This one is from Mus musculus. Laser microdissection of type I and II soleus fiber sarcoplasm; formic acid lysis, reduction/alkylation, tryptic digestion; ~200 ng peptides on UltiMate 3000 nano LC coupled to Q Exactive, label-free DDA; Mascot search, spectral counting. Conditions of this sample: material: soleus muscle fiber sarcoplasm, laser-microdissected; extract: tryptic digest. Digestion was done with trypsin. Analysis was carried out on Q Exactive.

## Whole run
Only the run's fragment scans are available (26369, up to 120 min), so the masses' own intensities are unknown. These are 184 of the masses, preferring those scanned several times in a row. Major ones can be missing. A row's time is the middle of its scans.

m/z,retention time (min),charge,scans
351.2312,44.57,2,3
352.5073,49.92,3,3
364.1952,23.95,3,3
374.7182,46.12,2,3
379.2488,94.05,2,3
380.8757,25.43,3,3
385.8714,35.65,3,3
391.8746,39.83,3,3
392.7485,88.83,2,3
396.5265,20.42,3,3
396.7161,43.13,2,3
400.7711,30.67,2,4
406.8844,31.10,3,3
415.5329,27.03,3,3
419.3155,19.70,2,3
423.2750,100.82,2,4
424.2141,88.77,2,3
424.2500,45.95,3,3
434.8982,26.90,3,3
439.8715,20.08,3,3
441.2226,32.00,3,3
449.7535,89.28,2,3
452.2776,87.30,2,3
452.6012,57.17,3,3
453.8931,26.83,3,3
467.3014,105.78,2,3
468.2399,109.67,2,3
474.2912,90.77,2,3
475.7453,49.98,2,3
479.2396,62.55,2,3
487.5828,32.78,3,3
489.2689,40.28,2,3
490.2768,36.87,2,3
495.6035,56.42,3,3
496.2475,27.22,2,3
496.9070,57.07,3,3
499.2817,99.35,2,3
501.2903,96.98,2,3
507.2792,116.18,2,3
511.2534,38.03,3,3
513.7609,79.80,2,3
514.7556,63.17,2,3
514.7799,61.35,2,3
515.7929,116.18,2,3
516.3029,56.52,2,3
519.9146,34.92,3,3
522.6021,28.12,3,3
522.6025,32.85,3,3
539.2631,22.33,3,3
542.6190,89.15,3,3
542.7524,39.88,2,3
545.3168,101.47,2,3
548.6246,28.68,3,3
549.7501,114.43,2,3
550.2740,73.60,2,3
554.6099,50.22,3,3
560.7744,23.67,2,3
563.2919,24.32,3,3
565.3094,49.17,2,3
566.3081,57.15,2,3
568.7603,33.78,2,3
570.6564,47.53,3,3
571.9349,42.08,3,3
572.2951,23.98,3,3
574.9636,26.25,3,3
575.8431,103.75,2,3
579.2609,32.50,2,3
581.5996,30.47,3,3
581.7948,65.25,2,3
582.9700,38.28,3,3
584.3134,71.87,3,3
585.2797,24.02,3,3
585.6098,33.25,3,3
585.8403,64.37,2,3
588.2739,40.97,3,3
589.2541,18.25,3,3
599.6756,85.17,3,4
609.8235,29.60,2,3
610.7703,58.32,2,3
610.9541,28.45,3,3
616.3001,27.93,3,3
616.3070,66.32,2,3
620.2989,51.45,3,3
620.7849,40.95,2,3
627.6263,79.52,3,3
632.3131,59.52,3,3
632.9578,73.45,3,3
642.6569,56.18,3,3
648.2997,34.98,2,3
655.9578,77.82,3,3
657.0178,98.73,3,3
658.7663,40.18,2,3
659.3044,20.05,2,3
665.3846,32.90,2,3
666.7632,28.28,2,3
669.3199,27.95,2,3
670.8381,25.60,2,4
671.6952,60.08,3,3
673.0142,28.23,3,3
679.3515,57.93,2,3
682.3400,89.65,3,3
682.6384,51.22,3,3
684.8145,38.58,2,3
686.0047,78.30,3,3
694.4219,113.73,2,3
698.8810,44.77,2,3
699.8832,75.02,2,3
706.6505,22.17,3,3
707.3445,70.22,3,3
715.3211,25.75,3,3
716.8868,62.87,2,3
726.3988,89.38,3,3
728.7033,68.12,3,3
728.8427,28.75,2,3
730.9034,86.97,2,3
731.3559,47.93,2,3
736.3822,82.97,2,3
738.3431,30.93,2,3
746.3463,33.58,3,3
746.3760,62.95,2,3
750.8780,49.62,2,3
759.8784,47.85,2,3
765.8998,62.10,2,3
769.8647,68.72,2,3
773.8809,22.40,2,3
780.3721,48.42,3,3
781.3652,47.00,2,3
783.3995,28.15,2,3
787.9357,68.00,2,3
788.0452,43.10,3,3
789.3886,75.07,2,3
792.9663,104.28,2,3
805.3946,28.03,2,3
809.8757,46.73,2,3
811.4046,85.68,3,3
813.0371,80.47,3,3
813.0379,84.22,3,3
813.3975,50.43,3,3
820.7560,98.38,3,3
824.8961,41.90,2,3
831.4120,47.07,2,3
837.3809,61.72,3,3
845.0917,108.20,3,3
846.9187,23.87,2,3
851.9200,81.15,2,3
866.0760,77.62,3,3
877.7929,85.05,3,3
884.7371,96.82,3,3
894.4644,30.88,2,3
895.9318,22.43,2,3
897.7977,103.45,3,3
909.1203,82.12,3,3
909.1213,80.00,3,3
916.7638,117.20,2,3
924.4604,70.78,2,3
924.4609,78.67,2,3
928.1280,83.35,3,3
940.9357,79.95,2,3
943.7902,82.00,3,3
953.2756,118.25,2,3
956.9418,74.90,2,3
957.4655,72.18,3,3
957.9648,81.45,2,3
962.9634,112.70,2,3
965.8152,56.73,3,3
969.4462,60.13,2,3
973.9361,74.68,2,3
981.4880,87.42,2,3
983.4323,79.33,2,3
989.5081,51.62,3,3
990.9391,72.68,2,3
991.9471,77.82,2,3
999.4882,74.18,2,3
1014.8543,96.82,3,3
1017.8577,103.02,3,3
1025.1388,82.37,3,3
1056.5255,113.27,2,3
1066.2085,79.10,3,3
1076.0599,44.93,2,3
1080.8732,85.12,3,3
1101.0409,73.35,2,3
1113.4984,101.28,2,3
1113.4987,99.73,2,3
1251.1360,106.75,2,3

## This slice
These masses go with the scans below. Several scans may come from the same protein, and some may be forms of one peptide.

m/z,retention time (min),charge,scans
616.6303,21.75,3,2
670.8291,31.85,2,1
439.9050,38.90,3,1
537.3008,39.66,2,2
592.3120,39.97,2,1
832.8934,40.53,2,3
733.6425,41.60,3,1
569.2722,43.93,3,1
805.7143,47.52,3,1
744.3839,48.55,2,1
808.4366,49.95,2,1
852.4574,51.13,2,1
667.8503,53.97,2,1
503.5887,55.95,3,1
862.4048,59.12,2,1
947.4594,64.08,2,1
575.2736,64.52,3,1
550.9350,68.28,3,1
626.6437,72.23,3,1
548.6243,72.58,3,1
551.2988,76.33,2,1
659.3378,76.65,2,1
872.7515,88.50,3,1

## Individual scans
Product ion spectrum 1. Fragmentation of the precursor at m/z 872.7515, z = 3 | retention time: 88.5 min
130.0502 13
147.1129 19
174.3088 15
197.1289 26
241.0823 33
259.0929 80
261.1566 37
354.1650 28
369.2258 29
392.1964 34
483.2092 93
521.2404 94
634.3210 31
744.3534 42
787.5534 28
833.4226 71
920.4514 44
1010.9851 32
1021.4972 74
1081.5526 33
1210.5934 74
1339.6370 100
Fragment assignments:
- 147.1129: y1 +K
- 261.1566: y2 +N
- 392.1964: y3 +M
- 521.2404: y4 +E
- 634.3210: y5 +I
- 833.4226: y7 +AQ
- 920.4514: y8 +S
- 1021.4972: y9 +T
- 1010.9851: y19^2
- 483.2092: b4
- 1081.5526: b9
- 1210.5934: b10 +E
- 1339.6370: b11 +E
- 354.1650: b3-18
- 241.0823: internal-EE[Dehydrated]
- 259.0929: internal-EE
What it could be:
- ELEE[Dehydrated]ISERLEEAGGATSAQIEMNK | 30%
- ELE[Dehydrated]EISERLEEAGGATSAQIEMNK | 25%
- E[Dehydrated]LEEISERLEEAGGATSAQIEMNK | 25%
Too few site-determining ions to place the modification firmly.

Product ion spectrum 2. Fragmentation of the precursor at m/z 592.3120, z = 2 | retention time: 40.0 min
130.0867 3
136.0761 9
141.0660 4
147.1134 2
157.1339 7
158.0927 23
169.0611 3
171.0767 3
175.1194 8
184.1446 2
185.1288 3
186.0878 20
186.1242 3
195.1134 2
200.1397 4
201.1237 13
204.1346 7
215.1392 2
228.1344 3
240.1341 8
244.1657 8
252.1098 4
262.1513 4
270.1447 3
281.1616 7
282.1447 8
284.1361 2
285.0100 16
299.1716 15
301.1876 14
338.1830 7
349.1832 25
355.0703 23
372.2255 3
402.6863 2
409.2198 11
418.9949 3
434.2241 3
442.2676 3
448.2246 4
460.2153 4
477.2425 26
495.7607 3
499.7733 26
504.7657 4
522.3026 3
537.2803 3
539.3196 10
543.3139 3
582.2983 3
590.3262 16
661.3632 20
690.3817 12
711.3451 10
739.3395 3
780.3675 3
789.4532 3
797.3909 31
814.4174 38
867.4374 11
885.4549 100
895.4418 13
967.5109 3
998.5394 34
Fragment assignments:
- 175.1194: y1 +R
- 262.1513: y2 +S
- 349.1832: y3 +S
- 477.2425: y4 +Q
- 590.3262: y5 +L
- 661.3632: y6 +A
- 814.4174: y7 +H[Oxidation]
- 885.4549: y8 +A
- 998.5394: y9 +L
- 499.7733: y9^2
- 186.0878: b2 +NA
- 299.1716: b3 +L
- 460.2153: y4-17
- 797.3909: y7-17
- 867.4374: y8-18
- 434.2241: y8-18^2
- 169.0611: b2-17
- 281.1616: b3-18
- 282.1447: b3-17
- 409.2198: b8-18^2
- 158.0927: a2
- 157.1339: internal-AL-28
- 185.1288: internal-AL
- 338.1830: internal-LAH[Oxidation]
What it could be:
- NALAH[Oxidation]ALQSSR | 90%

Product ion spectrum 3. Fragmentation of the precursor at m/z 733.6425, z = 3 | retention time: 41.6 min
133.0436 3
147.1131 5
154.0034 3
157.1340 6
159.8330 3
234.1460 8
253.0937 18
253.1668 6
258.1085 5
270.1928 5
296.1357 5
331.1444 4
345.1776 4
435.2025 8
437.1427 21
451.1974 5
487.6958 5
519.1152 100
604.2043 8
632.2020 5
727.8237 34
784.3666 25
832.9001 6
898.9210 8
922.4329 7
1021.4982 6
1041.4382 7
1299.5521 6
Fragment assignments:
- 147.1131: y1 +K
- 234.1460: y2 +S
- 1041.4382: y8
- 727.8237: y11^2 +REQ
- 784.3666: y12^2 +L
- 253.0937: b2 +HD
- 519.1152: b4 +C[Trioxidation]D
- 632.2020: b5 +L
- 451.1974: b7^2 +LR
- 345.1776: y3-18
- 604.2043: a5
- 258.1085: internal-EQ
- 270.1928: internal-LR
What it could be:
- HDC[Trioxidation]DLLREQYEEEQESK | 90%

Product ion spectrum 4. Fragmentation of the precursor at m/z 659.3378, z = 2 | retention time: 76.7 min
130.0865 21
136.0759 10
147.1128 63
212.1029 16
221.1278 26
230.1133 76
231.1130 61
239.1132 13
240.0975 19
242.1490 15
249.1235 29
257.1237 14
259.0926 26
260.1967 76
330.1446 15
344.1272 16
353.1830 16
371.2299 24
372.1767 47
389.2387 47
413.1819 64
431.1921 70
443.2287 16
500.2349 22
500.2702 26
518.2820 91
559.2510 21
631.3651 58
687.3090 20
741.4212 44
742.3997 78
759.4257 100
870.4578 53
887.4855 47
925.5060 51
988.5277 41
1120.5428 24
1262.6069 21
Fragment assignments:
- 147.1128: y1 +K
- 260.1967: y2 +L
- 389.2387: y3 +E
- 518.2820: y4 +E
- 631.3651: y5 +I
- 759.4257: y6 +Q
- 887.4855: y7 +Q
- 988.5277: y8 +T
- 330.1446: b3 +[Gln->pyro-Glu]-QAF
- 431.1921: b4 +T
- 559.2510: b5 +Q
- 687.3090: b6 +Q
- 130.0865: y1-17
- 371.2299: y3-18
- 500.2702: y4-18
- 742.3997: y6-17
- 870.4578: y7-17
- 413.1819: b4-18
- 212.1029: internal-TQ-18
- 221.1278: internal-FT-28
- 230.1133: internal-TQ
- 231.1130: internal-FT-18
- 242.1490: internal-QI
- 249.1235: internal-FT
- 257.1237: internal-QQ
- 259.0926: internal-EE
- 372.1767: internal-IEE
- 500.2349: internal-QIEE
What it could be:
- [Gln->pyro-Glu]-QAFTQQIEELK | 99%

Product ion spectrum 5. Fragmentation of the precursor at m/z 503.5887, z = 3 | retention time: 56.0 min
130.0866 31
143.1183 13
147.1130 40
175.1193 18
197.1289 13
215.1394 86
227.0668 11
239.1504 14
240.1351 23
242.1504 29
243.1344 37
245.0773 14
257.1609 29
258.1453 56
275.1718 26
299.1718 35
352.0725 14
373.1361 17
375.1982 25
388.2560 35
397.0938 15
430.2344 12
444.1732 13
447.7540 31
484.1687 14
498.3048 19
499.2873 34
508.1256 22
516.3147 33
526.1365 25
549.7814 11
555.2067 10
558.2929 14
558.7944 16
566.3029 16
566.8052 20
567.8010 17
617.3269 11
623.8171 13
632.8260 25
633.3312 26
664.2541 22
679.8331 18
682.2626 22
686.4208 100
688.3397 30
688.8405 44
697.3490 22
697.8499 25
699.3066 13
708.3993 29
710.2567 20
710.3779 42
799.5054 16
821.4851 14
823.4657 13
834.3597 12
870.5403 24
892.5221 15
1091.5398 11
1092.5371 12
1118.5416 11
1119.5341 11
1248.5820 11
Fragment assignments:
- 147.1130: y1 +K
- 275.1718: y2 +Q
- 388.2560: y3 +L
- 516.3147: y4 +Q
- 686.4208: y6 +GI
- 799.5054: y7 +I
- 870.5403: y8 +A
- 243.1344: b2 +IE
- 710.2567: b6
- 130.0866: y1-17
- 257.1609: y2-18
- 258.1453: y2-17
- 498.3048: y4-18
- 499.2873: y4-17
- 215.1394: a2
- 682.2626: a6
- 242.1504: internal-AIG
- 299.1718: internal-GIQ
- 397.0938: internal-D[Cation:Al]EQ
- 526.1365: internal-ED[Cation:Al]EQ
What it could be:
- IEDEQAIGIQLQK plus an aluminium ion in place of three protons (+23.958 Da), site not determined | 90%

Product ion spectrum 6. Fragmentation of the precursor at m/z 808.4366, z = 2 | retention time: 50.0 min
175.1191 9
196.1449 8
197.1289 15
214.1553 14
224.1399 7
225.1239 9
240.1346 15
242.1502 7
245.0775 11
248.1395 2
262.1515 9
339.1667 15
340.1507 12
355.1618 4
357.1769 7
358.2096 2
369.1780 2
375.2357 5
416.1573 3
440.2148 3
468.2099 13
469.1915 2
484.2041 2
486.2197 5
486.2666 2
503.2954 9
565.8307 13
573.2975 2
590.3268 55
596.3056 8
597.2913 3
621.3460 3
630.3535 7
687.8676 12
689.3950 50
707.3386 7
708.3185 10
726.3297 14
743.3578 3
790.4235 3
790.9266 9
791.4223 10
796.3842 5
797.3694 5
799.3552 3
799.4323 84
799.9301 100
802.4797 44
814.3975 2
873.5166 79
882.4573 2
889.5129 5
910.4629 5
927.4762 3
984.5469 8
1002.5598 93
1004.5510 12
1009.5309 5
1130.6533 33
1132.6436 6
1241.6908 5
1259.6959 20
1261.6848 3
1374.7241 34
Fragment assignments:
- 175.1191: y1 +R
- 262.1515: y2 +S
- 375.2357: y3 +L
- 503.2954: y4 +Q
- 590.3268: y5 +S
- 689.3950: y6 +V
- 802.4797: y7 +L
- 873.5166: y8 +A
- 1002.5598: y9 +E
- 1130.6533: y10 +K
- 565.8307: y10^2
- 1259.6959: y11 +E
- 630.3535: y11^2
- 1374.7241: y12 +D
- 687.8676: y12^2
- 242.1502: b2 +QL
- 357.1769: b3 +D
- 486.2197: b4 +E
- 743.3578: b6 +KE
- 814.3975: b7 +A
- 927.4762: b8 +L
- 358.2096: y3-17
- 486.2666: y4-17
- 573.2975: y5-17
- 984.5469: y9-18
- 1241.6908: y11-18
- 621.3460: y11-18^2
- 224.1399: b2-18
- 225.1239: b2-17
- 339.1667: b3-18
- 340.1507: b3-17
- 468.2099: b4-18
- 469.1915: b4-17
- 596.3056: b5-18
- 597.2913: b5-17
- 726.3297: b6-17
- 796.3842: b7-18
- 797.3694: b7-17
- 1009.5309: b9-17
- 214.1553: a2
- 799.4323: precursor-18^2
- 799.9301: precursor-17^2
- 245.0775: internal-DE
What it could be:
- QLDEKEALVSQLSR | 99%

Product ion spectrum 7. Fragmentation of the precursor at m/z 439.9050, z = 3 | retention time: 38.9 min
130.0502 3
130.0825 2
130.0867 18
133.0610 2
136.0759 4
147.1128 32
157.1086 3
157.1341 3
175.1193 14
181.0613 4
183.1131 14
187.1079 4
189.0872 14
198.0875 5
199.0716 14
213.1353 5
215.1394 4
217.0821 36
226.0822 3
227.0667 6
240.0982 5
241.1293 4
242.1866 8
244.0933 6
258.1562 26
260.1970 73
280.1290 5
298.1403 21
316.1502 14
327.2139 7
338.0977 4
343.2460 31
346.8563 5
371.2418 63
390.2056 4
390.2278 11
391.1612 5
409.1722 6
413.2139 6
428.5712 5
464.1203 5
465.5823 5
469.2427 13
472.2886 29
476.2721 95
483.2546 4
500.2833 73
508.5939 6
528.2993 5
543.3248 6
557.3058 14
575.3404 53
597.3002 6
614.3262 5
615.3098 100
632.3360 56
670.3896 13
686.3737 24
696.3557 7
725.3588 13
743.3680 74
Fragment assignments:
- 147.1128: y1 +K
- 260.1970: y2 +L
- 476.2721: y4 +SE
- 575.3404: y5 +V
- 258.1562: b2 +RT
- 371.2418: b3 +L
- 500.2833: b4 +E
- 615.3098: b5 +D
- 743.3680: b6 +Q
- 130.0867: y1-17
- 242.1866: y2-18
- 686.3737: y6-17
- 241.1293: b2-17
- 483.2546: b4-17
- 597.3002: b5-18
- 725.3588: b6-18
- 343.2460: a3
- 472.2886: a4
- 187.1079: internal-VS
- 189.0872: internal-SE-28
- 199.0716: internal-SE-18
- 215.1394: internal-TL
- 217.0821: internal-SE
- 244.0933: internal-DQ
- 298.1403: internal-VSE-18
- 316.1502: internal-VSE
What it could be:
- RTLEDQVSELK | 99%

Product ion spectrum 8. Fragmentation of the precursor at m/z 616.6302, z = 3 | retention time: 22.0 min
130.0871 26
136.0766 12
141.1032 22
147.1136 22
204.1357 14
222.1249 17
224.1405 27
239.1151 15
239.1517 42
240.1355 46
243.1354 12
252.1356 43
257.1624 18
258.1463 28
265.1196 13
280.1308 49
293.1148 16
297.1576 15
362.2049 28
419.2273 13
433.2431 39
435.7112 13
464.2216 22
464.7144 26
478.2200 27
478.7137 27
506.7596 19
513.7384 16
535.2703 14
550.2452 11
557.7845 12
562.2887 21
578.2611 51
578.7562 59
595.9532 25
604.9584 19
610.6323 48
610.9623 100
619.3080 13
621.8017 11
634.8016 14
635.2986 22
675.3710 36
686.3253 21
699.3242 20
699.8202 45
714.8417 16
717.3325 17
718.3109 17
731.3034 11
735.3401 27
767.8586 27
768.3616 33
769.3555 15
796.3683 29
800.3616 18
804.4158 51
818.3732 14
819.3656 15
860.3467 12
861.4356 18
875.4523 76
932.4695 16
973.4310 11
Fragment assignments:
- 147.1136: y1 +K
- 362.2049: y3 +SQ
- 433.2431: y4 +A
- 562.2887: y5 +E
- 675.3710: y6 +L
- 804.4158: y7 +E
- 875.4523: y8 +A
- 506.7596: y9^2 +H
- 621.8017: y11^2 +ET
- 714.8417: y12^2 +E[Carbamidomethyl]
- 796.3683: y13^2 +Y
- 257.1624: b2 +QK
- 735.3401: b5 +YE[Carbamidomethyl]E
- 130.0871: y1-17
- 258.1463: y2-17
- 239.1517: b2-18
- 240.1355: b2-17
- 717.3325: b5-18
- 718.3109: b5-17
- 818.3732: b6-18
- 819.3656: b6-17
- 478.2200: b7-18^2
- 478.7137: b7-17^2
- 513.7384: b8-18^2
- 578.2611: b9-18^2
- 578.7562: b9-17^2
- 634.8016: b10-18^2
- 635.2986: b10-17^2
- 699.3242: b11-18^2
- 699.8202: b11-17^2
- 610.6323: precursor-18^3
- 610.9623: precursor-17^3
- 239.1151: internal-TH
- 243.1354: internal-EL
- 136.0766: imm(Y)
What it could be:
- QKYE[Carbamidomethyl]ETHAELEASQK | 40%
- [Carbamidomethyl]-QKYEETHAELEASQK | 20%
- QK[Carbamidomethyl]YEETHAELEASQK | 10%
- QKYEE[Carbamidomethyl]THAELEASQK | 5%
Too few site-determining ions to place the modification firmly.

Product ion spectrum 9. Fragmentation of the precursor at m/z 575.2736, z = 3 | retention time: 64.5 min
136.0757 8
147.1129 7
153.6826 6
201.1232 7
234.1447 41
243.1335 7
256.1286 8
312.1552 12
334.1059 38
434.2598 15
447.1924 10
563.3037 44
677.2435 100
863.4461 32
Fragment assignments:
- 147.1129: y1 +K
- 234.1447: y2 +S
- 434.2598: y4 +TV
- 563.3037: y5 +E
- 863.4461: y8 +SNV
- 334.1059: b2 +[Carbamidomethyl]-M[Oxidation]E
- 447.1924: b3 +I
- 677.2435: b5 +DD
- 201.1232: internal-TV
- 243.1335: internal-EI
What it could be:
- [Carbamidomethyl]-M[Oxidation]EIDDLASNVETVSK | 70%

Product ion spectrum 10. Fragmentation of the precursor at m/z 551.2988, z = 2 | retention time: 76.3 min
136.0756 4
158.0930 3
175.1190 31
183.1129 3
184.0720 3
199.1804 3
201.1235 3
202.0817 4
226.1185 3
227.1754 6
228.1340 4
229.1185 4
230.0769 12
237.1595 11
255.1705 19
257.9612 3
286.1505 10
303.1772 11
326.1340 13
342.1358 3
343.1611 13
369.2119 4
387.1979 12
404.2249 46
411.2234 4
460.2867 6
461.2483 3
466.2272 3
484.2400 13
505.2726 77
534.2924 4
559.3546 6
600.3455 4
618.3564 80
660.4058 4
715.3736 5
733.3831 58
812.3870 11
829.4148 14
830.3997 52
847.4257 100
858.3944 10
Fragment assignments:
- 175.1190: y1 +R
- 303.1772: y2 +Q
- 404.2249: y3 +T
- 505.2726: y4 +T
- 618.3564: y5 +L
- 733.3831: y6 +D
- 847.4257: y7 +N
- 255.1705: b2 +[Formyl]-LI
- 369.2119: b3 +N
- 484.2400: b4 +D
- 158.0930: y1-17
- 286.1505: y2-17
- 387.1979: y3-17
- 600.3455: y5-18
- 715.3736: y6-18
- 829.4148: y7-18
- 830.3997: y7-17
- 237.1595: b2-18
- 466.2272: b4-18
- 227.1754: a2
- 201.1235: internal-DL-28
- 202.0817: internal-ND-28
- 228.1340: internal-IN
- 229.1185: internal-DL
- 230.0769: internal-ND
- 343.1611: internal-IND
What it could be:
- [Formyl]-LINDLTTQR | 90%

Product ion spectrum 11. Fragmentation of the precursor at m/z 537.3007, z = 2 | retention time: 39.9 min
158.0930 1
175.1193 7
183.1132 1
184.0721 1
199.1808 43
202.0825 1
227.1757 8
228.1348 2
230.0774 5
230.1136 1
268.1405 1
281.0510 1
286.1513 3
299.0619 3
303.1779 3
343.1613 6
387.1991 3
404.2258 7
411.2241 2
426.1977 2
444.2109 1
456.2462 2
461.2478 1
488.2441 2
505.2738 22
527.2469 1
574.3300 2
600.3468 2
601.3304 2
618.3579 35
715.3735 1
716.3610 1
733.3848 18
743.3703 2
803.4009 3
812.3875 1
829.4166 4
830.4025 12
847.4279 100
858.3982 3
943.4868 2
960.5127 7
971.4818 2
Against scan 10, the neutral mass is about 28.00 Da lighter. Shared peaks include that scan's y1, y2, y3, y4, y5, y6 and y7. Moved by the same mass: scan 10's b2 to 227.1757, b4 to 456.2462.
Fragment assignments:
- 175.1193: y1 +R
- 303.1779: y2 +Q
- 404.2258: y3 +T
- 505.2738: y4 +T
- 618.3579: y5 +L
- 733.3848: y6 +D
- 847.4279: y7 +N
- 960.5127: y8 +I
- 227.1757: b2 +LI
- 456.2462: b4 +ND
- 158.0930: y1-17
- 286.1513: y2-17
- 387.1991: y3-17
- 488.2441: y4-17
- 600.3468: y5-18
- 601.3304: y5-17
- 715.3735: y6-18
- 716.3610: y6-17
- 829.4166: y7-18
- 830.4025: y7-17
- 943.4868: y8-17
- 199.1808: a2
- 202.0825: internal-ND-28
- 228.1348: internal-IN
- 230.0774: internal-ND
- 230.1136: internal-TQ
- 343.1613: internal-IND
- 444.2109: internal-NDLT
What it could be:
- LINDLTTQR | 99%

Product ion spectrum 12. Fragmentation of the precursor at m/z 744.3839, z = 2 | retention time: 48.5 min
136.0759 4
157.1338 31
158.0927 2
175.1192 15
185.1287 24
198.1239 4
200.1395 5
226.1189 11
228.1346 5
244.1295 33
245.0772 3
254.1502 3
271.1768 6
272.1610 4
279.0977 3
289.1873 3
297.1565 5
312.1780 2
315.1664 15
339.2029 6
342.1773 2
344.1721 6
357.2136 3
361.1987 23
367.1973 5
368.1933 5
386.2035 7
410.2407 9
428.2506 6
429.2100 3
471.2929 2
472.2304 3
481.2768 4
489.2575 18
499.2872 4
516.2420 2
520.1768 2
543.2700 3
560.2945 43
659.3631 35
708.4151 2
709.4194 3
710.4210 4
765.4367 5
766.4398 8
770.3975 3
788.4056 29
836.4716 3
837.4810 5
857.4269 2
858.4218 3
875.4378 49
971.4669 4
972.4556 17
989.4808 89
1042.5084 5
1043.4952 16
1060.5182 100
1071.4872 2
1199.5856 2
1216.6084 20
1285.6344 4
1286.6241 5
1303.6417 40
Fragment assignments:
- 175.1192: y1 +R
- 361.1987: y2 +W
- 489.2575: y3 +Q
- 560.2945: y4 +A
- 659.3631: y5 +V
- 788.4056: y6 +E
- 875.4378: y7 +S
- 989.4808: y8 +N
- 1060.5182: y9 +A
- 1216.6084: y10 +K[Formyl]
- 1303.6417: y11 +S
- 185.1287: b2 +AL
- 272.1610: b3 +S
- 428.2506: b4 +K[Formyl]
- 499.2872: b5 +A
- 158.0927: y1-17
- 344.1721: y2-17
- 472.2304: y3-17
- 543.2700: y4-17
- 770.3975: y6-18
- 857.4269: y7-18
- 971.4669: y8-18
- 972.4556: y8-17
- 1042.5084: y9-18
- 1043.4952: y9-17
- 1199.5856: y10-17
- 1285.6344: y11-18
- 1286.6241: y11-17
- 254.1502: b3-18
- 410.2407: b4-18
- 481.2768: b5-18
- 157.1338: a2
- 471.2929: a5
- 200.1395: internal-K[Formyl]A-28
- 226.1189: internal-SK[Formyl]-18
- 228.1346: internal-K[Formyl]A
- 244.1295: internal-SK[Formyl]
- 297.1565: internal-SK[Formyl]A-18
- 315.1664: internal-SK[Formyl]A
- 339.2029: internal-LSK[Formyl]-18
- 342.1773: internal-K[Formyl]AN
- 357.2136: internal-LSK[Formyl]
- 429.2100: internal-SK[Formyl]AN
What it could be:
- ALSK[Formyl]ANSEVAQWR | 90%

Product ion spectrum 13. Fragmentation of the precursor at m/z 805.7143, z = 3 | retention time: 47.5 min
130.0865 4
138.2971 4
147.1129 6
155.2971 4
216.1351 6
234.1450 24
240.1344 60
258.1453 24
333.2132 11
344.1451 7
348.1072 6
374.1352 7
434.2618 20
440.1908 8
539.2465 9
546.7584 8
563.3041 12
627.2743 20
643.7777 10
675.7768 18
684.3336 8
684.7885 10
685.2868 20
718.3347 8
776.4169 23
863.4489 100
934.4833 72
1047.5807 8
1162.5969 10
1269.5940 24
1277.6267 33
Fragment assignments:
- 147.1129: y1 +K
- 234.1450: y2 +S
- 333.2132: y3 +V
- 434.2618: y4 +T
- 563.3041: y5 +E
- 776.4169: y7 +NV
- 863.4489: y8 +S
- 934.4833: y9 +A
- 1162.5969: y11 +DL
- 1277.6267: y12 +D
- 258.1453: b2 +EK
- 627.2743: b10^2
- 684.7885: b11^2 +D
- 130.0865: y1-17
- 216.1351: y2-18
- 240.1344: b2-18
- 675.7768: b11-18^2
- 344.1451: internal-IDD
What it could be:
- EKSEM[Oxidation]KM[Oxidation]EIDDLASNVETVSK | 99%

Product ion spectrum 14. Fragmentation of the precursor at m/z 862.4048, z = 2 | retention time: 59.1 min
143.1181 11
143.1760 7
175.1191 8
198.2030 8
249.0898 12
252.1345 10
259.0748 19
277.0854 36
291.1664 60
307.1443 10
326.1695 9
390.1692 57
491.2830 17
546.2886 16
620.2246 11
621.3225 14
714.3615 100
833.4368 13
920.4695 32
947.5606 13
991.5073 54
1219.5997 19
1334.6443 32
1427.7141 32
Fragment assignments: nothing assigned
What it could be: unknown

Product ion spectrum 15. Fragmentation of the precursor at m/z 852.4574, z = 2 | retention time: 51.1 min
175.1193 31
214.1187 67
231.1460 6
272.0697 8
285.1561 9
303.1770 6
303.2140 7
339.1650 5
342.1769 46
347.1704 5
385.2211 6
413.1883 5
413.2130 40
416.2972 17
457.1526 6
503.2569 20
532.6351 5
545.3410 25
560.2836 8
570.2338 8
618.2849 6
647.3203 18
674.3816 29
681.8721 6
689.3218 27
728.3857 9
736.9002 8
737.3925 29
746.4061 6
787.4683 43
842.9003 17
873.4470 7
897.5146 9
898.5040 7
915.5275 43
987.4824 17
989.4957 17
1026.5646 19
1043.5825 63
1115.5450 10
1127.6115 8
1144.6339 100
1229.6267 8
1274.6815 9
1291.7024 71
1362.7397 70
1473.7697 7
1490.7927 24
Fragment assignments:
- 175.1193: y1 +R
- 303.2140: y2 +K
- 416.2972: y3 +L
- 545.3410: y4 +E
- 674.3816: y5 +E
- 787.4683: y6 +I
- 915.5275: y7 +Q
- 1043.5825: y8 +Q
- 1144.6339: y9 +T
- 1291.7024: y10 +F
- 1362.7397: y11 +A
- 681.8721: y11^2
- 1490.7927: y12 +Q
- 214.1187: b2 +GK[Formyl]
- 342.1769: b3 +Q
- 413.2130: b4 +A
- 560.2836: b5 +F
- 897.5146: y7-18
- 898.5040: y7-17
- 1026.5646: y8-17
- 1127.6115: y9-17
- 1274.6815: y10-17
- 1473.7697: y12-17
- 736.9002: y12-18^2
- 737.3925: y12-17^2
- 385.2211: a4
- 285.1561: internal-K[Formyl]Q
- 347.1704: internal-QAF
What it could be:
- GK[Formyl]QAFTQQIEELKR | 50%
- [Formyl]-GKQAFTQQIEELKR | 35%
Too few site-determining ions to place the modification firmly.

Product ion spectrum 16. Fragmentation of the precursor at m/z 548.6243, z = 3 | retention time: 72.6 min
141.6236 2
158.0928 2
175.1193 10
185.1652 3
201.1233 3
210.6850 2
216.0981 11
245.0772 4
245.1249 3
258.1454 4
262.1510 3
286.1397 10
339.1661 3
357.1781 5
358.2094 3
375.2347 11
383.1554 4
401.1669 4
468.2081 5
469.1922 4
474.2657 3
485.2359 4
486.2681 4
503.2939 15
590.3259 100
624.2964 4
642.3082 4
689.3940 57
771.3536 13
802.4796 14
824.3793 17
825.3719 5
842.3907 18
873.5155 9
Compared with scan 6, the neutral mass is about 27.99 Da heavier. The peaks in common include that scan's y1, y2, y3, y4, y5, y6, y7 and y8. Shifted by that mass: that scan's b6 to 771.3536, b7 to 842.3907.
Fragment assignments:
- 175.1193: y1 +R
- 262.1510: y2 +S
- 375.2347: y3 +L
- 503.2939: y4 +Q
- 590.3259: y5 +S
- 689.3940: y6 +V
- 802.4796: y7 +L
- 873.5155: y8 +A
- 357.1781: b3 +QLD
- 642.3082: b5 +EK[Formyl]
- 771.3536: b6 +E
- 842.3907: b7 +A
- 158.0928: y1-17
- 245.1249: y2-17
- 358.2094: y3-17
- 486.2681: y4-17
- 339.1661: b3-18
- 468.2081: b4-18
- 469.1922: b4-17
- 624.2964: b5-18
- 824.3793: b7-18
- 201.1233: internal-LS
- 216.0981: internal-SQ
- 245.0772: internal-DE
- 258.1454: internal-EK[Formyl]-28
- 286.1397: internal-EK[Formyl]
- 383.1554: internal-DEK[Formyl]-18
- 401.1669: internal-DEK[Formyl]
What it could be:
- QLDEK[Formyl]EALVSQLSR | 90%

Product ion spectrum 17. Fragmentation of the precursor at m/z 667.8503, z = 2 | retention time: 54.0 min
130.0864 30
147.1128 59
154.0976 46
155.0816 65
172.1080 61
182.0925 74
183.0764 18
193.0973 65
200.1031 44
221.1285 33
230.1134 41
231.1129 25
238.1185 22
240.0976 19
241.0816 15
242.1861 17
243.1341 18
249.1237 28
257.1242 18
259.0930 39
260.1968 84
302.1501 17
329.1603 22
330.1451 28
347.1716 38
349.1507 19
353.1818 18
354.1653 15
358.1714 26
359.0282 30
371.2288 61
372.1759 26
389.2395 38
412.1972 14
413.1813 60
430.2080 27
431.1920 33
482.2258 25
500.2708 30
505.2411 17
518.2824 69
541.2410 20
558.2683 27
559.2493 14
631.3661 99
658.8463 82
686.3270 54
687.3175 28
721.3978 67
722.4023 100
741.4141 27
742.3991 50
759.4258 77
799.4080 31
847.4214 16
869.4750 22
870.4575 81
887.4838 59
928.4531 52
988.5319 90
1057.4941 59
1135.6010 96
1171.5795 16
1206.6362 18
Against scan 4, this peptide measures about 17.02 Da heavier. Recurring here: that scan's y1, y2, y3, y4, y5, y6, y7 and y8. Shifted by that mass: that scan's b3 to 347.1716.
Fragment assignments:
- 147.1128: y1 +K
- 260.1968: y2 +L
- 389.2395: y3 +E
- 518.2824: y4 +E
- 631.3661: y5 +I
- 759.4258: y6 +Q
- 887.4838: y7 +Q
- 988.5319: y8 +T
- 1135.6010: y9 +F
- 1206.6362: y10 +A
- 200.1031: b2 +QA
- 347.1716: b3 +F
- 130.0864: y1-17
- 242.1861: y2-18
- 371.2288: y3-18
- 500.2708: y4-18
- 741.4141: y6-18
- 742.3991: y6-17
- 869.4750: y7-18
- 870.4575: y7-17
- 182.0925: b2-18
- 183.0764: b2-17
- 329.1603: b3-18
- 330.1451: b3-17
- 430.2080: b4-18
- 431.1920: b4-17
- 558.2683: b5-18
- 559.2493: b5-17
- 686.3270: b6-18
- 799.4080: b7-18
- 928.4531: b8-18
- 1057.4941: b9-18
- 172.1080: a2
- 658.8463: precursor-18^2
- 221.1285: internal-FT-28
- 230.1134: internal-TQ
- 231.1129: internal-FT-18
- 241.0816: internal-EE-18
- 243.1341: internal-IE
- 249.1237: internal-FT
- 257.1242: internal-QQ
- 259.0930: internal-EE
- 354.1653: internal-IEE-18
- 358.1714: internal-TQQ
- 372.1759: internal-IEE
- 505.2411: internal-FTQQ
What it could be:
- QAFTQQIEELK | 99%

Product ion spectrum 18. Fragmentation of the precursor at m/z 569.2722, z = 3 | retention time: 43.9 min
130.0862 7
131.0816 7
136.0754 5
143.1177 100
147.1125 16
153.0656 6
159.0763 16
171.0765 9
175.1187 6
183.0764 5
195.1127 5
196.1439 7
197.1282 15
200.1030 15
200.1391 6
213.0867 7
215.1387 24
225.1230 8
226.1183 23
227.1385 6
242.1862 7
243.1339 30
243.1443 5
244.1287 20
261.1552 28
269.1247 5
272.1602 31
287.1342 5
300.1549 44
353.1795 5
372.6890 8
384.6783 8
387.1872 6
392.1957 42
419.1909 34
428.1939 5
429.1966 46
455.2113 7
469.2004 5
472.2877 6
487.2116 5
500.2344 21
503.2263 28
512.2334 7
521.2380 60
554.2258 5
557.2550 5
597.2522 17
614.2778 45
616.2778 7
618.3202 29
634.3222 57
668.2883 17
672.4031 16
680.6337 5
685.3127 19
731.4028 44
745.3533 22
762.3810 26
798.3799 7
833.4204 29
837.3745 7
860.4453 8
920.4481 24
Fragment assignments:
- 147.1125: y1 +K
- 261.1552: y2 +N
- 131.0816: y2^2
- 392.1957: y3 +M
- 521.2380: y4 +E
- 634.3222: y5 +I
- 762.3810: y6 +Q
- 833.4204: y7 +A
- 920.4481: y8 +S
- 300.1549: b2 +[Carbamidomethyl]-LE
- 429.1966: b3 +E
- 500.2344: b4 +A
- 557.2550: b5 +G
- 614.2778: b6 +G
- 685.3127: b7 +A
- 130.0862: y1-17
- 243.1443: y2-18
- 244.1287: y2-17
- 503.2263: y4-18
- 745.3533: y6-17
- 372.6890: y6-18^2
- 143.1177: a1
- 272.1602: a2
- 159.0763: internal-SA
- 200.1030: internal-AQ
- 215.1387: internal-IE-28
- 225.1230: internal-IE-18
- 243.1339: internal-IE
- 269.1247: internal-SAQ-18
- 287.1342: internal-SAQ
What it could be:
- [Carbamidomethyl]-LEEAGGATSAQIEMNK | 70%

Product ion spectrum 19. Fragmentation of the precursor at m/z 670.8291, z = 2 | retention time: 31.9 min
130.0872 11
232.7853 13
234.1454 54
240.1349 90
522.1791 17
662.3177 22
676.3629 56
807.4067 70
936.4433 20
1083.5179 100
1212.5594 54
Fragment assignments:
- 234.1454: y2 +SK
- 676.3629: y6
- 807.4067: y7 +M
- 936.4433: y8 +E
- 1083.5179: y9 +F
- 1212.5594: y10 +E
- 130.0872: y1-17
- 240.1349: b2-18
- 662.3177: precursor-17^2
What it could be:
- KEFEMSNLQSK | 99%

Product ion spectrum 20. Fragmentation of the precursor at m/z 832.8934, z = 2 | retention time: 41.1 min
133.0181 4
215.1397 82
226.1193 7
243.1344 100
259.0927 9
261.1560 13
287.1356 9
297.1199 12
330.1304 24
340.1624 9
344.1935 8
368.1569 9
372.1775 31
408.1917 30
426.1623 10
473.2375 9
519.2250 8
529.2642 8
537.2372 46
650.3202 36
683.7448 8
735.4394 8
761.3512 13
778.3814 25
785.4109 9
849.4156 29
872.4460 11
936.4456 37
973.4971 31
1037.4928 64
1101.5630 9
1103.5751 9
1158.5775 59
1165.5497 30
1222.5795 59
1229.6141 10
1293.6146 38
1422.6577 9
Fragment assignments:
- 261.1560: y2 +NK
- 408.1917: y3 +M[Oxidation]
- 537.2372: y4 +E
- 650.3202: y5 +I
- 778.3814: y6 +Q
- 849.4156: y7 +A
- 936.4456: y8 +S
- 1037.4928: y9 +T
- 1165.5497: y11 +GA
- 1222.5795: y12 +G
- 1293.6146: y13 +A
- 1422.6577: y14 +E
- 243.1344: b2 +LE
- 372.1775: b3 +E
- 344.1935: y3-64
- 473.2375: y4-64
- 519.2250: y4-18
- 761.3512: y6-17
- 872.4460: y8-64
- 973.4971: y9-64
- 1101.5630: y11-64
- 1158.5775: y12-64
- 1229.6141: y13-64
- 215.1397: a2
- 259.0927: internal-EE
- 287.1356: internal-SAQ
- 330.1304: internal-EEA
What it could be:
- LEEAGGATSAQIEM[Oxidation]NK | 99%

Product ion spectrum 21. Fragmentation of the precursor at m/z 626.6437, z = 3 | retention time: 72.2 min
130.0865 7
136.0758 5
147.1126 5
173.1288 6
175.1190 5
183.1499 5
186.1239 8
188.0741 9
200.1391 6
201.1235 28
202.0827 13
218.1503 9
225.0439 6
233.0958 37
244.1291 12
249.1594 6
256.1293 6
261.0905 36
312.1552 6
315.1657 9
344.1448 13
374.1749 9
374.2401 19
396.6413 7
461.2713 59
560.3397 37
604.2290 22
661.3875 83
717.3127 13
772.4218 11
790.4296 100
Fragment assignments:
- 147.1126: y1 +K
- 218.1503: y2 +A
- 374.2401: y3 +K[Formyl]
- 461.2713: y4 +S
- 560.3397: y5 +V
- 661.3875: y6 +T
- 790.4296: y7 +E
- 261.0905: b2 +ME
- 374.1749: b3 +I
- 604.2290: b5 +DD
- 717.3127: b6 +L
- 130.0865: y1-17
- 200.1391: y2-18
- 201.1235: y2-17
- 772.4218: y7-18
- 233.0958: a2
- 202.0827: internal-SN
- 244.1291: internal-SK[Formyl]
- 315.1657: internal-SK[Formyl]A
- 344.1448: internal-IDD
What it could be:
- MEIDDLASNVETVSK[Formyl]AK | 90%

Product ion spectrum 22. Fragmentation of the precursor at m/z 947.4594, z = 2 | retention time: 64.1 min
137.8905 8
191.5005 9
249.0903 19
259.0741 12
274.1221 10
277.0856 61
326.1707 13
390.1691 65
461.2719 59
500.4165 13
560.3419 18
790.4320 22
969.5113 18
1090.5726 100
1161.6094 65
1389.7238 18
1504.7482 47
Compared with scan 21, the neutral mass is about 15.99 Da heavier. Recurring here: scan 21's y4, y5 and y7. Moved by the same mass: that scan's b2 to 277.0856, b3 to 390.1691.
Fragment assignments:
- 461.2719: y4
- 560.3419: y5 +V
- 790.4320: y7 +ET
- 1090.5726: y10 +SNV
- 1161.6094: y11 +A
- 1389.7238: y13 +DL
- 1504.7482: y14 +D
- 277.0856: b2 +M[Oxidation]E
- 390.1691: b3 +I
- 259.0741: b2-18
- 326.1707: b3-64
- 249.0903: a2
What it could be:
- M[Oxidation]EIDDLASNVETVSK[Formyl]AK | 85%

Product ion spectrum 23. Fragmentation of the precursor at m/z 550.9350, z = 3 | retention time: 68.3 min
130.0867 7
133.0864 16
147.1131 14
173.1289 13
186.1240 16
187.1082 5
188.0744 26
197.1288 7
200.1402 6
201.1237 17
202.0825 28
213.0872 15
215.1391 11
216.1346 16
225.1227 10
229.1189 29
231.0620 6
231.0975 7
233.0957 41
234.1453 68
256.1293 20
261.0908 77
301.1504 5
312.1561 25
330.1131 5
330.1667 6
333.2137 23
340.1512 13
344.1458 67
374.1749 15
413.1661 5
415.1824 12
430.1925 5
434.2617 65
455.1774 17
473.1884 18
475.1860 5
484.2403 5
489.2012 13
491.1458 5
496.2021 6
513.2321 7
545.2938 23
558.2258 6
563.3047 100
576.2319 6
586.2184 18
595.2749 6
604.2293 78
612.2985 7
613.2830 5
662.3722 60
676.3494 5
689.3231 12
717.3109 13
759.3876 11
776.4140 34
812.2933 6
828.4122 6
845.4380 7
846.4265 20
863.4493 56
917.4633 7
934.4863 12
Compared with scan 21, the neutral mass is about 227.13 Da lighter. Shared peaks include that scan's b2, b3, b5, b6 and y1. Shifted by that mass: scan 21's y4 to 234.1453 (y2 here), y5 to 333.2137 (y3 here), y6 to 434.2617 (y4 here), y7 to 563.3047 (y5 here).
Fragment assignments:
- 147.1131: y1 +K
- 234.1453: y2 +S
- 333.2137: y3 +V
- 434.2617: y4 +T
- 563.3047: y5 +E
- 662.3722: y6 +V
- 776.4140: y7 +N
- 863.4493: y8 +S
- 934.4863: y9 +A
- 261.0908: b2 +ME
- 374.1749: b3 +I
- 489.2012: b4 +D
- 604.2293: b5 +D
- 717.3109: b6 +L
- 130.0867: y1-17
- 216.1346: y2-18
- 545.2938: y5-18
- 759.3876: y7-17
- 845.4380: y8-18
- 846.4265: y8-17
- 917.4633: y9-17
- 586.2184: b5-18
- 233.0957: a2
- 576.2319: a5
- 689.3231: a6
- 173.1289: internal-TV-28
- 187.1082: internal-VS
- 201.1237: internal-TV
- 202.0825: internal-SN
- 213.0872: internal-ET-18
- 229.1189: internal-ID
- 231.0620: internal-DD
- 231.0975: internal-ET
- 301.1504: internal-SNV
- 312.1561: internal-VET-18
- 330.1667: internal-VET
- 344.1458: internal-IDD
- 415.1824: internal-DDLA
- 430.1925: internal-SNVE
- 473.1884: internal-EIDD
What it could be:
- MEIDDLASNVETVSK | 99%

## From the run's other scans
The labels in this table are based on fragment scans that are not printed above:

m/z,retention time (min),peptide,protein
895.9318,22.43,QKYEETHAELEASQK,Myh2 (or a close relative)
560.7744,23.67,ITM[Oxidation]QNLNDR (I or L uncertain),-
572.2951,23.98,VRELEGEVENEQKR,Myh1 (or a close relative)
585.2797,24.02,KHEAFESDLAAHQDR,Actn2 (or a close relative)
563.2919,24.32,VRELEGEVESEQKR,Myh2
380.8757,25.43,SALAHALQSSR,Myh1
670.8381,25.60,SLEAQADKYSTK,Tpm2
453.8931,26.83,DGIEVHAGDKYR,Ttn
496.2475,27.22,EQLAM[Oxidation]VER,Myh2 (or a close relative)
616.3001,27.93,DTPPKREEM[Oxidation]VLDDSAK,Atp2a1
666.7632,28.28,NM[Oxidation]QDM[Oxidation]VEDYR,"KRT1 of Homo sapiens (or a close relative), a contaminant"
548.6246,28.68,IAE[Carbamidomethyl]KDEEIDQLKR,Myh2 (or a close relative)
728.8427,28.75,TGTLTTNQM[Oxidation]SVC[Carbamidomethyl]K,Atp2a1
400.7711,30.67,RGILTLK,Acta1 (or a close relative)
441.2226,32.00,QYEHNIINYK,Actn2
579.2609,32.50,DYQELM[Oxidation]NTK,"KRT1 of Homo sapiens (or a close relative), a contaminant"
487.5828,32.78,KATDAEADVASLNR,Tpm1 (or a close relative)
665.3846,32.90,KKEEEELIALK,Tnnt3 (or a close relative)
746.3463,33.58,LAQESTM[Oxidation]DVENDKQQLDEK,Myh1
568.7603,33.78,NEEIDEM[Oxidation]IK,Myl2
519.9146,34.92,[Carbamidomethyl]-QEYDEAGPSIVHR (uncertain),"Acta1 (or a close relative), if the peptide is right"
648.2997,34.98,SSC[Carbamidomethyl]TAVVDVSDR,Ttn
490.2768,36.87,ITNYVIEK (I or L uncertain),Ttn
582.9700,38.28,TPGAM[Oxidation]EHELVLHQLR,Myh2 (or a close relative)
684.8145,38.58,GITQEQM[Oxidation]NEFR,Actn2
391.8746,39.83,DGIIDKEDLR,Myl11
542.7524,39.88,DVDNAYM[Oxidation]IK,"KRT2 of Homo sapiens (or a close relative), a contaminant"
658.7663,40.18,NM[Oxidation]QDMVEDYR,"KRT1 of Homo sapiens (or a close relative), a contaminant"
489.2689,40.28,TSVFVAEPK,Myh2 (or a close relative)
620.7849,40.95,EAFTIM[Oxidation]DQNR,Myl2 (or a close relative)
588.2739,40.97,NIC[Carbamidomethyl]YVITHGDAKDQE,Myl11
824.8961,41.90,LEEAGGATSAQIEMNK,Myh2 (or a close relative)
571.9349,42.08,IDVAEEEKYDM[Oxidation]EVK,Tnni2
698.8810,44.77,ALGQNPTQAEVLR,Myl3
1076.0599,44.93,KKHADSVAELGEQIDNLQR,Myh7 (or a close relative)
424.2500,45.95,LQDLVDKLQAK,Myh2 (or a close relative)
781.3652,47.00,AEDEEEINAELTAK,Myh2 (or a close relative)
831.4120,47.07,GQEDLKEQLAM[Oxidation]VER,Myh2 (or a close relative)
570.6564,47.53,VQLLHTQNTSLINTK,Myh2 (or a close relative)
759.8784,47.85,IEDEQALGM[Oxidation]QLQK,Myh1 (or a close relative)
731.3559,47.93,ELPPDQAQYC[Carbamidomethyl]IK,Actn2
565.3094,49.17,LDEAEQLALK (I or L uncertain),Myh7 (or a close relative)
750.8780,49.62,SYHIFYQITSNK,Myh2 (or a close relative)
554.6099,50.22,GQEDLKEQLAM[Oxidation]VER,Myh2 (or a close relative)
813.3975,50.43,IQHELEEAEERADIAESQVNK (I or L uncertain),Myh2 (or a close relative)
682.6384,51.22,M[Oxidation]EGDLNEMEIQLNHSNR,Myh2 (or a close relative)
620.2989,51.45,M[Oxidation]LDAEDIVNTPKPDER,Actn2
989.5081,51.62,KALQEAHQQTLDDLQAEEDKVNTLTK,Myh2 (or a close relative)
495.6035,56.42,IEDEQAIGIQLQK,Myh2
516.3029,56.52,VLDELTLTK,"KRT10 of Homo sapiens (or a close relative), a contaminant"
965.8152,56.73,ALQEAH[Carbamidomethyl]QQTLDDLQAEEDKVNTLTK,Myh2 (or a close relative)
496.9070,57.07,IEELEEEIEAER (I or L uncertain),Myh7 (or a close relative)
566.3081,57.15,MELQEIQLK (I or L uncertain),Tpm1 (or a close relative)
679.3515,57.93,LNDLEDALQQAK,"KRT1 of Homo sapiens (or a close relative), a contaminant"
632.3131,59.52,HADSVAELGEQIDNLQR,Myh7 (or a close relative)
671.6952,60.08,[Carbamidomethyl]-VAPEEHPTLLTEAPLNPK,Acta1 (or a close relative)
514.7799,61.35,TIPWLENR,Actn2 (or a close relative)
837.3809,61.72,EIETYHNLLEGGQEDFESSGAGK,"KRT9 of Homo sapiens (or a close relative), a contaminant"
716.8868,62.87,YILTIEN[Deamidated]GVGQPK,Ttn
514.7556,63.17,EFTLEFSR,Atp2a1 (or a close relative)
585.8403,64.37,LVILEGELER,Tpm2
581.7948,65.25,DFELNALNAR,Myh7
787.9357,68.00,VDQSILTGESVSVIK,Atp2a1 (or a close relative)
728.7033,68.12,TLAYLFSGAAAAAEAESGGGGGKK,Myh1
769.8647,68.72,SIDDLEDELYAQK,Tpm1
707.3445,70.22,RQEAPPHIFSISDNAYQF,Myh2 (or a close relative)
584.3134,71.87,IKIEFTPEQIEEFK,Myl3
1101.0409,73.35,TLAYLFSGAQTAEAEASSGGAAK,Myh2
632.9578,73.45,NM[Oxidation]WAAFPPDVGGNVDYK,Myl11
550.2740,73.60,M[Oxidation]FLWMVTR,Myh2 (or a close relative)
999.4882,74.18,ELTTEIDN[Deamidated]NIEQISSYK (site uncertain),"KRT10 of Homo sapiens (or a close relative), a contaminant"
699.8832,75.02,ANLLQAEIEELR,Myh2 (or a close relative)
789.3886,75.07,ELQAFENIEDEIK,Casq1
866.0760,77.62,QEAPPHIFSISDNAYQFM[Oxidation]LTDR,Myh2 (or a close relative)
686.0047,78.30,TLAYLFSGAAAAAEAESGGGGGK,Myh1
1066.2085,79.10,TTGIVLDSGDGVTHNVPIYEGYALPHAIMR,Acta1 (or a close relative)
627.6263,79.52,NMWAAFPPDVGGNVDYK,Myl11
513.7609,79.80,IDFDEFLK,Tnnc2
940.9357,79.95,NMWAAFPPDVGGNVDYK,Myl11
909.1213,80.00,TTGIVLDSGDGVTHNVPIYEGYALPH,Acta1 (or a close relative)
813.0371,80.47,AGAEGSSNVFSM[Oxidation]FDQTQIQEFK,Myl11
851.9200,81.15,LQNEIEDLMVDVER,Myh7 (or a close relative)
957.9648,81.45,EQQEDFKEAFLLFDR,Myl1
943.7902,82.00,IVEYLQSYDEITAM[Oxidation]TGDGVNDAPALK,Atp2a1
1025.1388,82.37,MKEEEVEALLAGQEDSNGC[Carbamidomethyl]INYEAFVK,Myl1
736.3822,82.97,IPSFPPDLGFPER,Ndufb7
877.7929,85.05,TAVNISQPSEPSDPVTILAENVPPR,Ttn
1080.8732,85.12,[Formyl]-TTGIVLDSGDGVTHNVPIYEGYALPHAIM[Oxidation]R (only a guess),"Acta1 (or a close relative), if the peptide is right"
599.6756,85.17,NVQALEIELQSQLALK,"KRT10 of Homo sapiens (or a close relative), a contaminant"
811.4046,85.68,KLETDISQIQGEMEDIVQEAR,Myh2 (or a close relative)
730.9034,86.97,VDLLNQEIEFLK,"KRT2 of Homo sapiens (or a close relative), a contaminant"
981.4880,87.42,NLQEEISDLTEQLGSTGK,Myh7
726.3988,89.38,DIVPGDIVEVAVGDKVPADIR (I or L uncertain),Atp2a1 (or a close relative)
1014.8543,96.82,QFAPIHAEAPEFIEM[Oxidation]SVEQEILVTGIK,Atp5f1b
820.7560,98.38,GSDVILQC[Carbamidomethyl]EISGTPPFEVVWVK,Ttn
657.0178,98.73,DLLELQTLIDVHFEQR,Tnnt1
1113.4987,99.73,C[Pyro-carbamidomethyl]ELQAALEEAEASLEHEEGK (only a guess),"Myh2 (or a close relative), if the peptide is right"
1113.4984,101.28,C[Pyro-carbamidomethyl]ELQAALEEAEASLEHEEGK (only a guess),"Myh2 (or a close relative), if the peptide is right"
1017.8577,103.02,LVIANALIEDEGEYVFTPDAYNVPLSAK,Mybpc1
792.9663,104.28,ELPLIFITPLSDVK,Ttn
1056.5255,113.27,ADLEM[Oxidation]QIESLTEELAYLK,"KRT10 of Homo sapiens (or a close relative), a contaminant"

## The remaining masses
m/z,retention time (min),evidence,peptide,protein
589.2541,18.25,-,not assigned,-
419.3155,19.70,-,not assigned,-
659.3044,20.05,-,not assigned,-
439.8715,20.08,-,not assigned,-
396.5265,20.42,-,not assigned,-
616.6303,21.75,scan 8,QKYE[Carbamidomethyl]ETHAELEASQK (only a guess),"Myh2 (or a close relative), if the peptide is right"
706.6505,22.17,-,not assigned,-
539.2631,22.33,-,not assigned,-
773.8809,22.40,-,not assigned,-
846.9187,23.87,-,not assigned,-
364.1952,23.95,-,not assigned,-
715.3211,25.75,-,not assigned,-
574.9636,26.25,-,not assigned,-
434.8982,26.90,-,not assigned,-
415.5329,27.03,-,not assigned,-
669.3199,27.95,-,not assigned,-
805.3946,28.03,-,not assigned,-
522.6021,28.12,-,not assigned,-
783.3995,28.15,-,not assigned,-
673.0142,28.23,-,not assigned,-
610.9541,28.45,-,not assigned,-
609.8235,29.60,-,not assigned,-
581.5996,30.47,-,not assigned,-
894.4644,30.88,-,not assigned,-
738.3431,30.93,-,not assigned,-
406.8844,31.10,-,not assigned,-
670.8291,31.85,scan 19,KEFEMSNLQSK,Myh2 (or a close relative)
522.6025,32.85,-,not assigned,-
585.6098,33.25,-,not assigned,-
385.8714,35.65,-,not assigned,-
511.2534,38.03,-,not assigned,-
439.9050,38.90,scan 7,RTLEDQVSELK,Myh2 (or a close relative)
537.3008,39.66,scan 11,LINDLTTQR,Myh2
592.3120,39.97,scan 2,NALAH[Oxidation]ALQSSR,Myh2 (or a close relative)
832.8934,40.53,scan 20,LEEAGGATSAQIEM[Oxidation]NK,Myh2 (or a close relative)
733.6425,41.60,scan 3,HDC[Trioxidation]DLLREQYEEEQESK,Myh2
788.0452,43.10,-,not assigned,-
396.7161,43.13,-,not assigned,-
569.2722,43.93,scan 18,[Carbamidomethyl]-LEEAGGATSAQIEMNK (uncertain),"Myh2 (or a close relative), if the peptide is right"
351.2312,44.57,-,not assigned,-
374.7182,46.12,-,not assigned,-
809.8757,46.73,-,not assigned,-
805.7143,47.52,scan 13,EKSEM[Oxidation]KM[Oxidation]EIDDLASNVETVSK,Myh2
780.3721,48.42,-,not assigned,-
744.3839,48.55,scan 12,ALSK[Formyl]ANSEVAQWR,Myh2 (or a close relative)
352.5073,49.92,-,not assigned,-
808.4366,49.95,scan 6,QLDEKEALVSQLSR,Myh2
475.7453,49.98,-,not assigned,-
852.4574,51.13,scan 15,GK[Formyl]QAFTQQIEELKR (site uncertain),Myh2 (or a close relative)
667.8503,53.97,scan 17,QAFTQQIEELK,Myh2 (or a close relative)
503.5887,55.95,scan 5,IEDEQAIGIQLQK with an aluminium ion in place of three protons (+23.958 Da); the site is not settled,Myh2
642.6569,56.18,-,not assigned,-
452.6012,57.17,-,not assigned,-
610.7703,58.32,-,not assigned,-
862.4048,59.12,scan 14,not assigned,-
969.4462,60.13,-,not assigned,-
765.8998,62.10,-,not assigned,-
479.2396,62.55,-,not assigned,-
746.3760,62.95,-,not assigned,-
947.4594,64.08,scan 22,M[Oxidation]EIDDLASNVETVSK[Formyl]AK,Myh2
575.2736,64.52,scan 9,[Carbamidomethyl]-M[Oxidation]EIDDLASNVETVSK (uncertain),"Myh2, if the peptide is right"
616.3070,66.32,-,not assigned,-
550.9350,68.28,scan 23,MEIDDLASNVETVSK,Myh2
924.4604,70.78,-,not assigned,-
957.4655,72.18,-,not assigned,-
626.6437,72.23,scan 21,MEIDDLASNVETVSK[Formyl]AK,Myh2
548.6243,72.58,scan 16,QLDEK[Formyl]EALVSQLSR,Myh2
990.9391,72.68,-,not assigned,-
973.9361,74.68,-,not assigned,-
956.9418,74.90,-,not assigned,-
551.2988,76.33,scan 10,[Formyl]-LINDLTTQR,Myh2
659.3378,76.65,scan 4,[Gln->pyro-Glu]-QAFTQQIEELK,Myh2 (or a close relative)
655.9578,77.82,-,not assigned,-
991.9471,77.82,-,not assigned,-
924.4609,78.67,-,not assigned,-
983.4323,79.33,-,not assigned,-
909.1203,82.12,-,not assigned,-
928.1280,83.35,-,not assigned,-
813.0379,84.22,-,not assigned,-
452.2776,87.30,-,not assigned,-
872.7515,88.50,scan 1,ELEE[Dehydrated]ISERLEEAGGATSAQIEMNK (only a guess),"Myh2 (or a close relative), if the peptide is right"
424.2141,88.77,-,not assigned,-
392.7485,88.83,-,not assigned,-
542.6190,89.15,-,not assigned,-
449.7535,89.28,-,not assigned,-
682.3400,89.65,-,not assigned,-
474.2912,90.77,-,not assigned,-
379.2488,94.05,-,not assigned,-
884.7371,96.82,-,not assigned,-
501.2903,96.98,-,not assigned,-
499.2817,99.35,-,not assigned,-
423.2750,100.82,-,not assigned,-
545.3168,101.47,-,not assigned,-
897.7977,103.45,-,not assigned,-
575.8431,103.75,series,"probably a PEG-type polymer or detergent, in a series with steps of C2H4O",-
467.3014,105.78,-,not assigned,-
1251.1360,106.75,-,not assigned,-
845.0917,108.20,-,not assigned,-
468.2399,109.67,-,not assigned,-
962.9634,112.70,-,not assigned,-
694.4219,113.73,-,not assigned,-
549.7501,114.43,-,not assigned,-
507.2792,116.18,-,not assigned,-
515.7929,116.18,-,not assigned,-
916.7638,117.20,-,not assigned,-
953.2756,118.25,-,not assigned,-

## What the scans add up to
- Scans 2, 3, 4, 5, 6, 7, 10, 11, 12, 13, 15, 16, 17, 19, 20, 21, 22 and 23: 14 peptides of Myosin-2 (Myh2, G3UW82). These scans cover residues 1090-1113, 1157-1172, 1227-1249, 1257-1267, 1276-1284, 1297-1324, 1334-1361 and 1367-1379 of its 1942 residues. 7 of the peptides could also come from a close relative. Scans 1, 8, 9 and 18 may belong here too.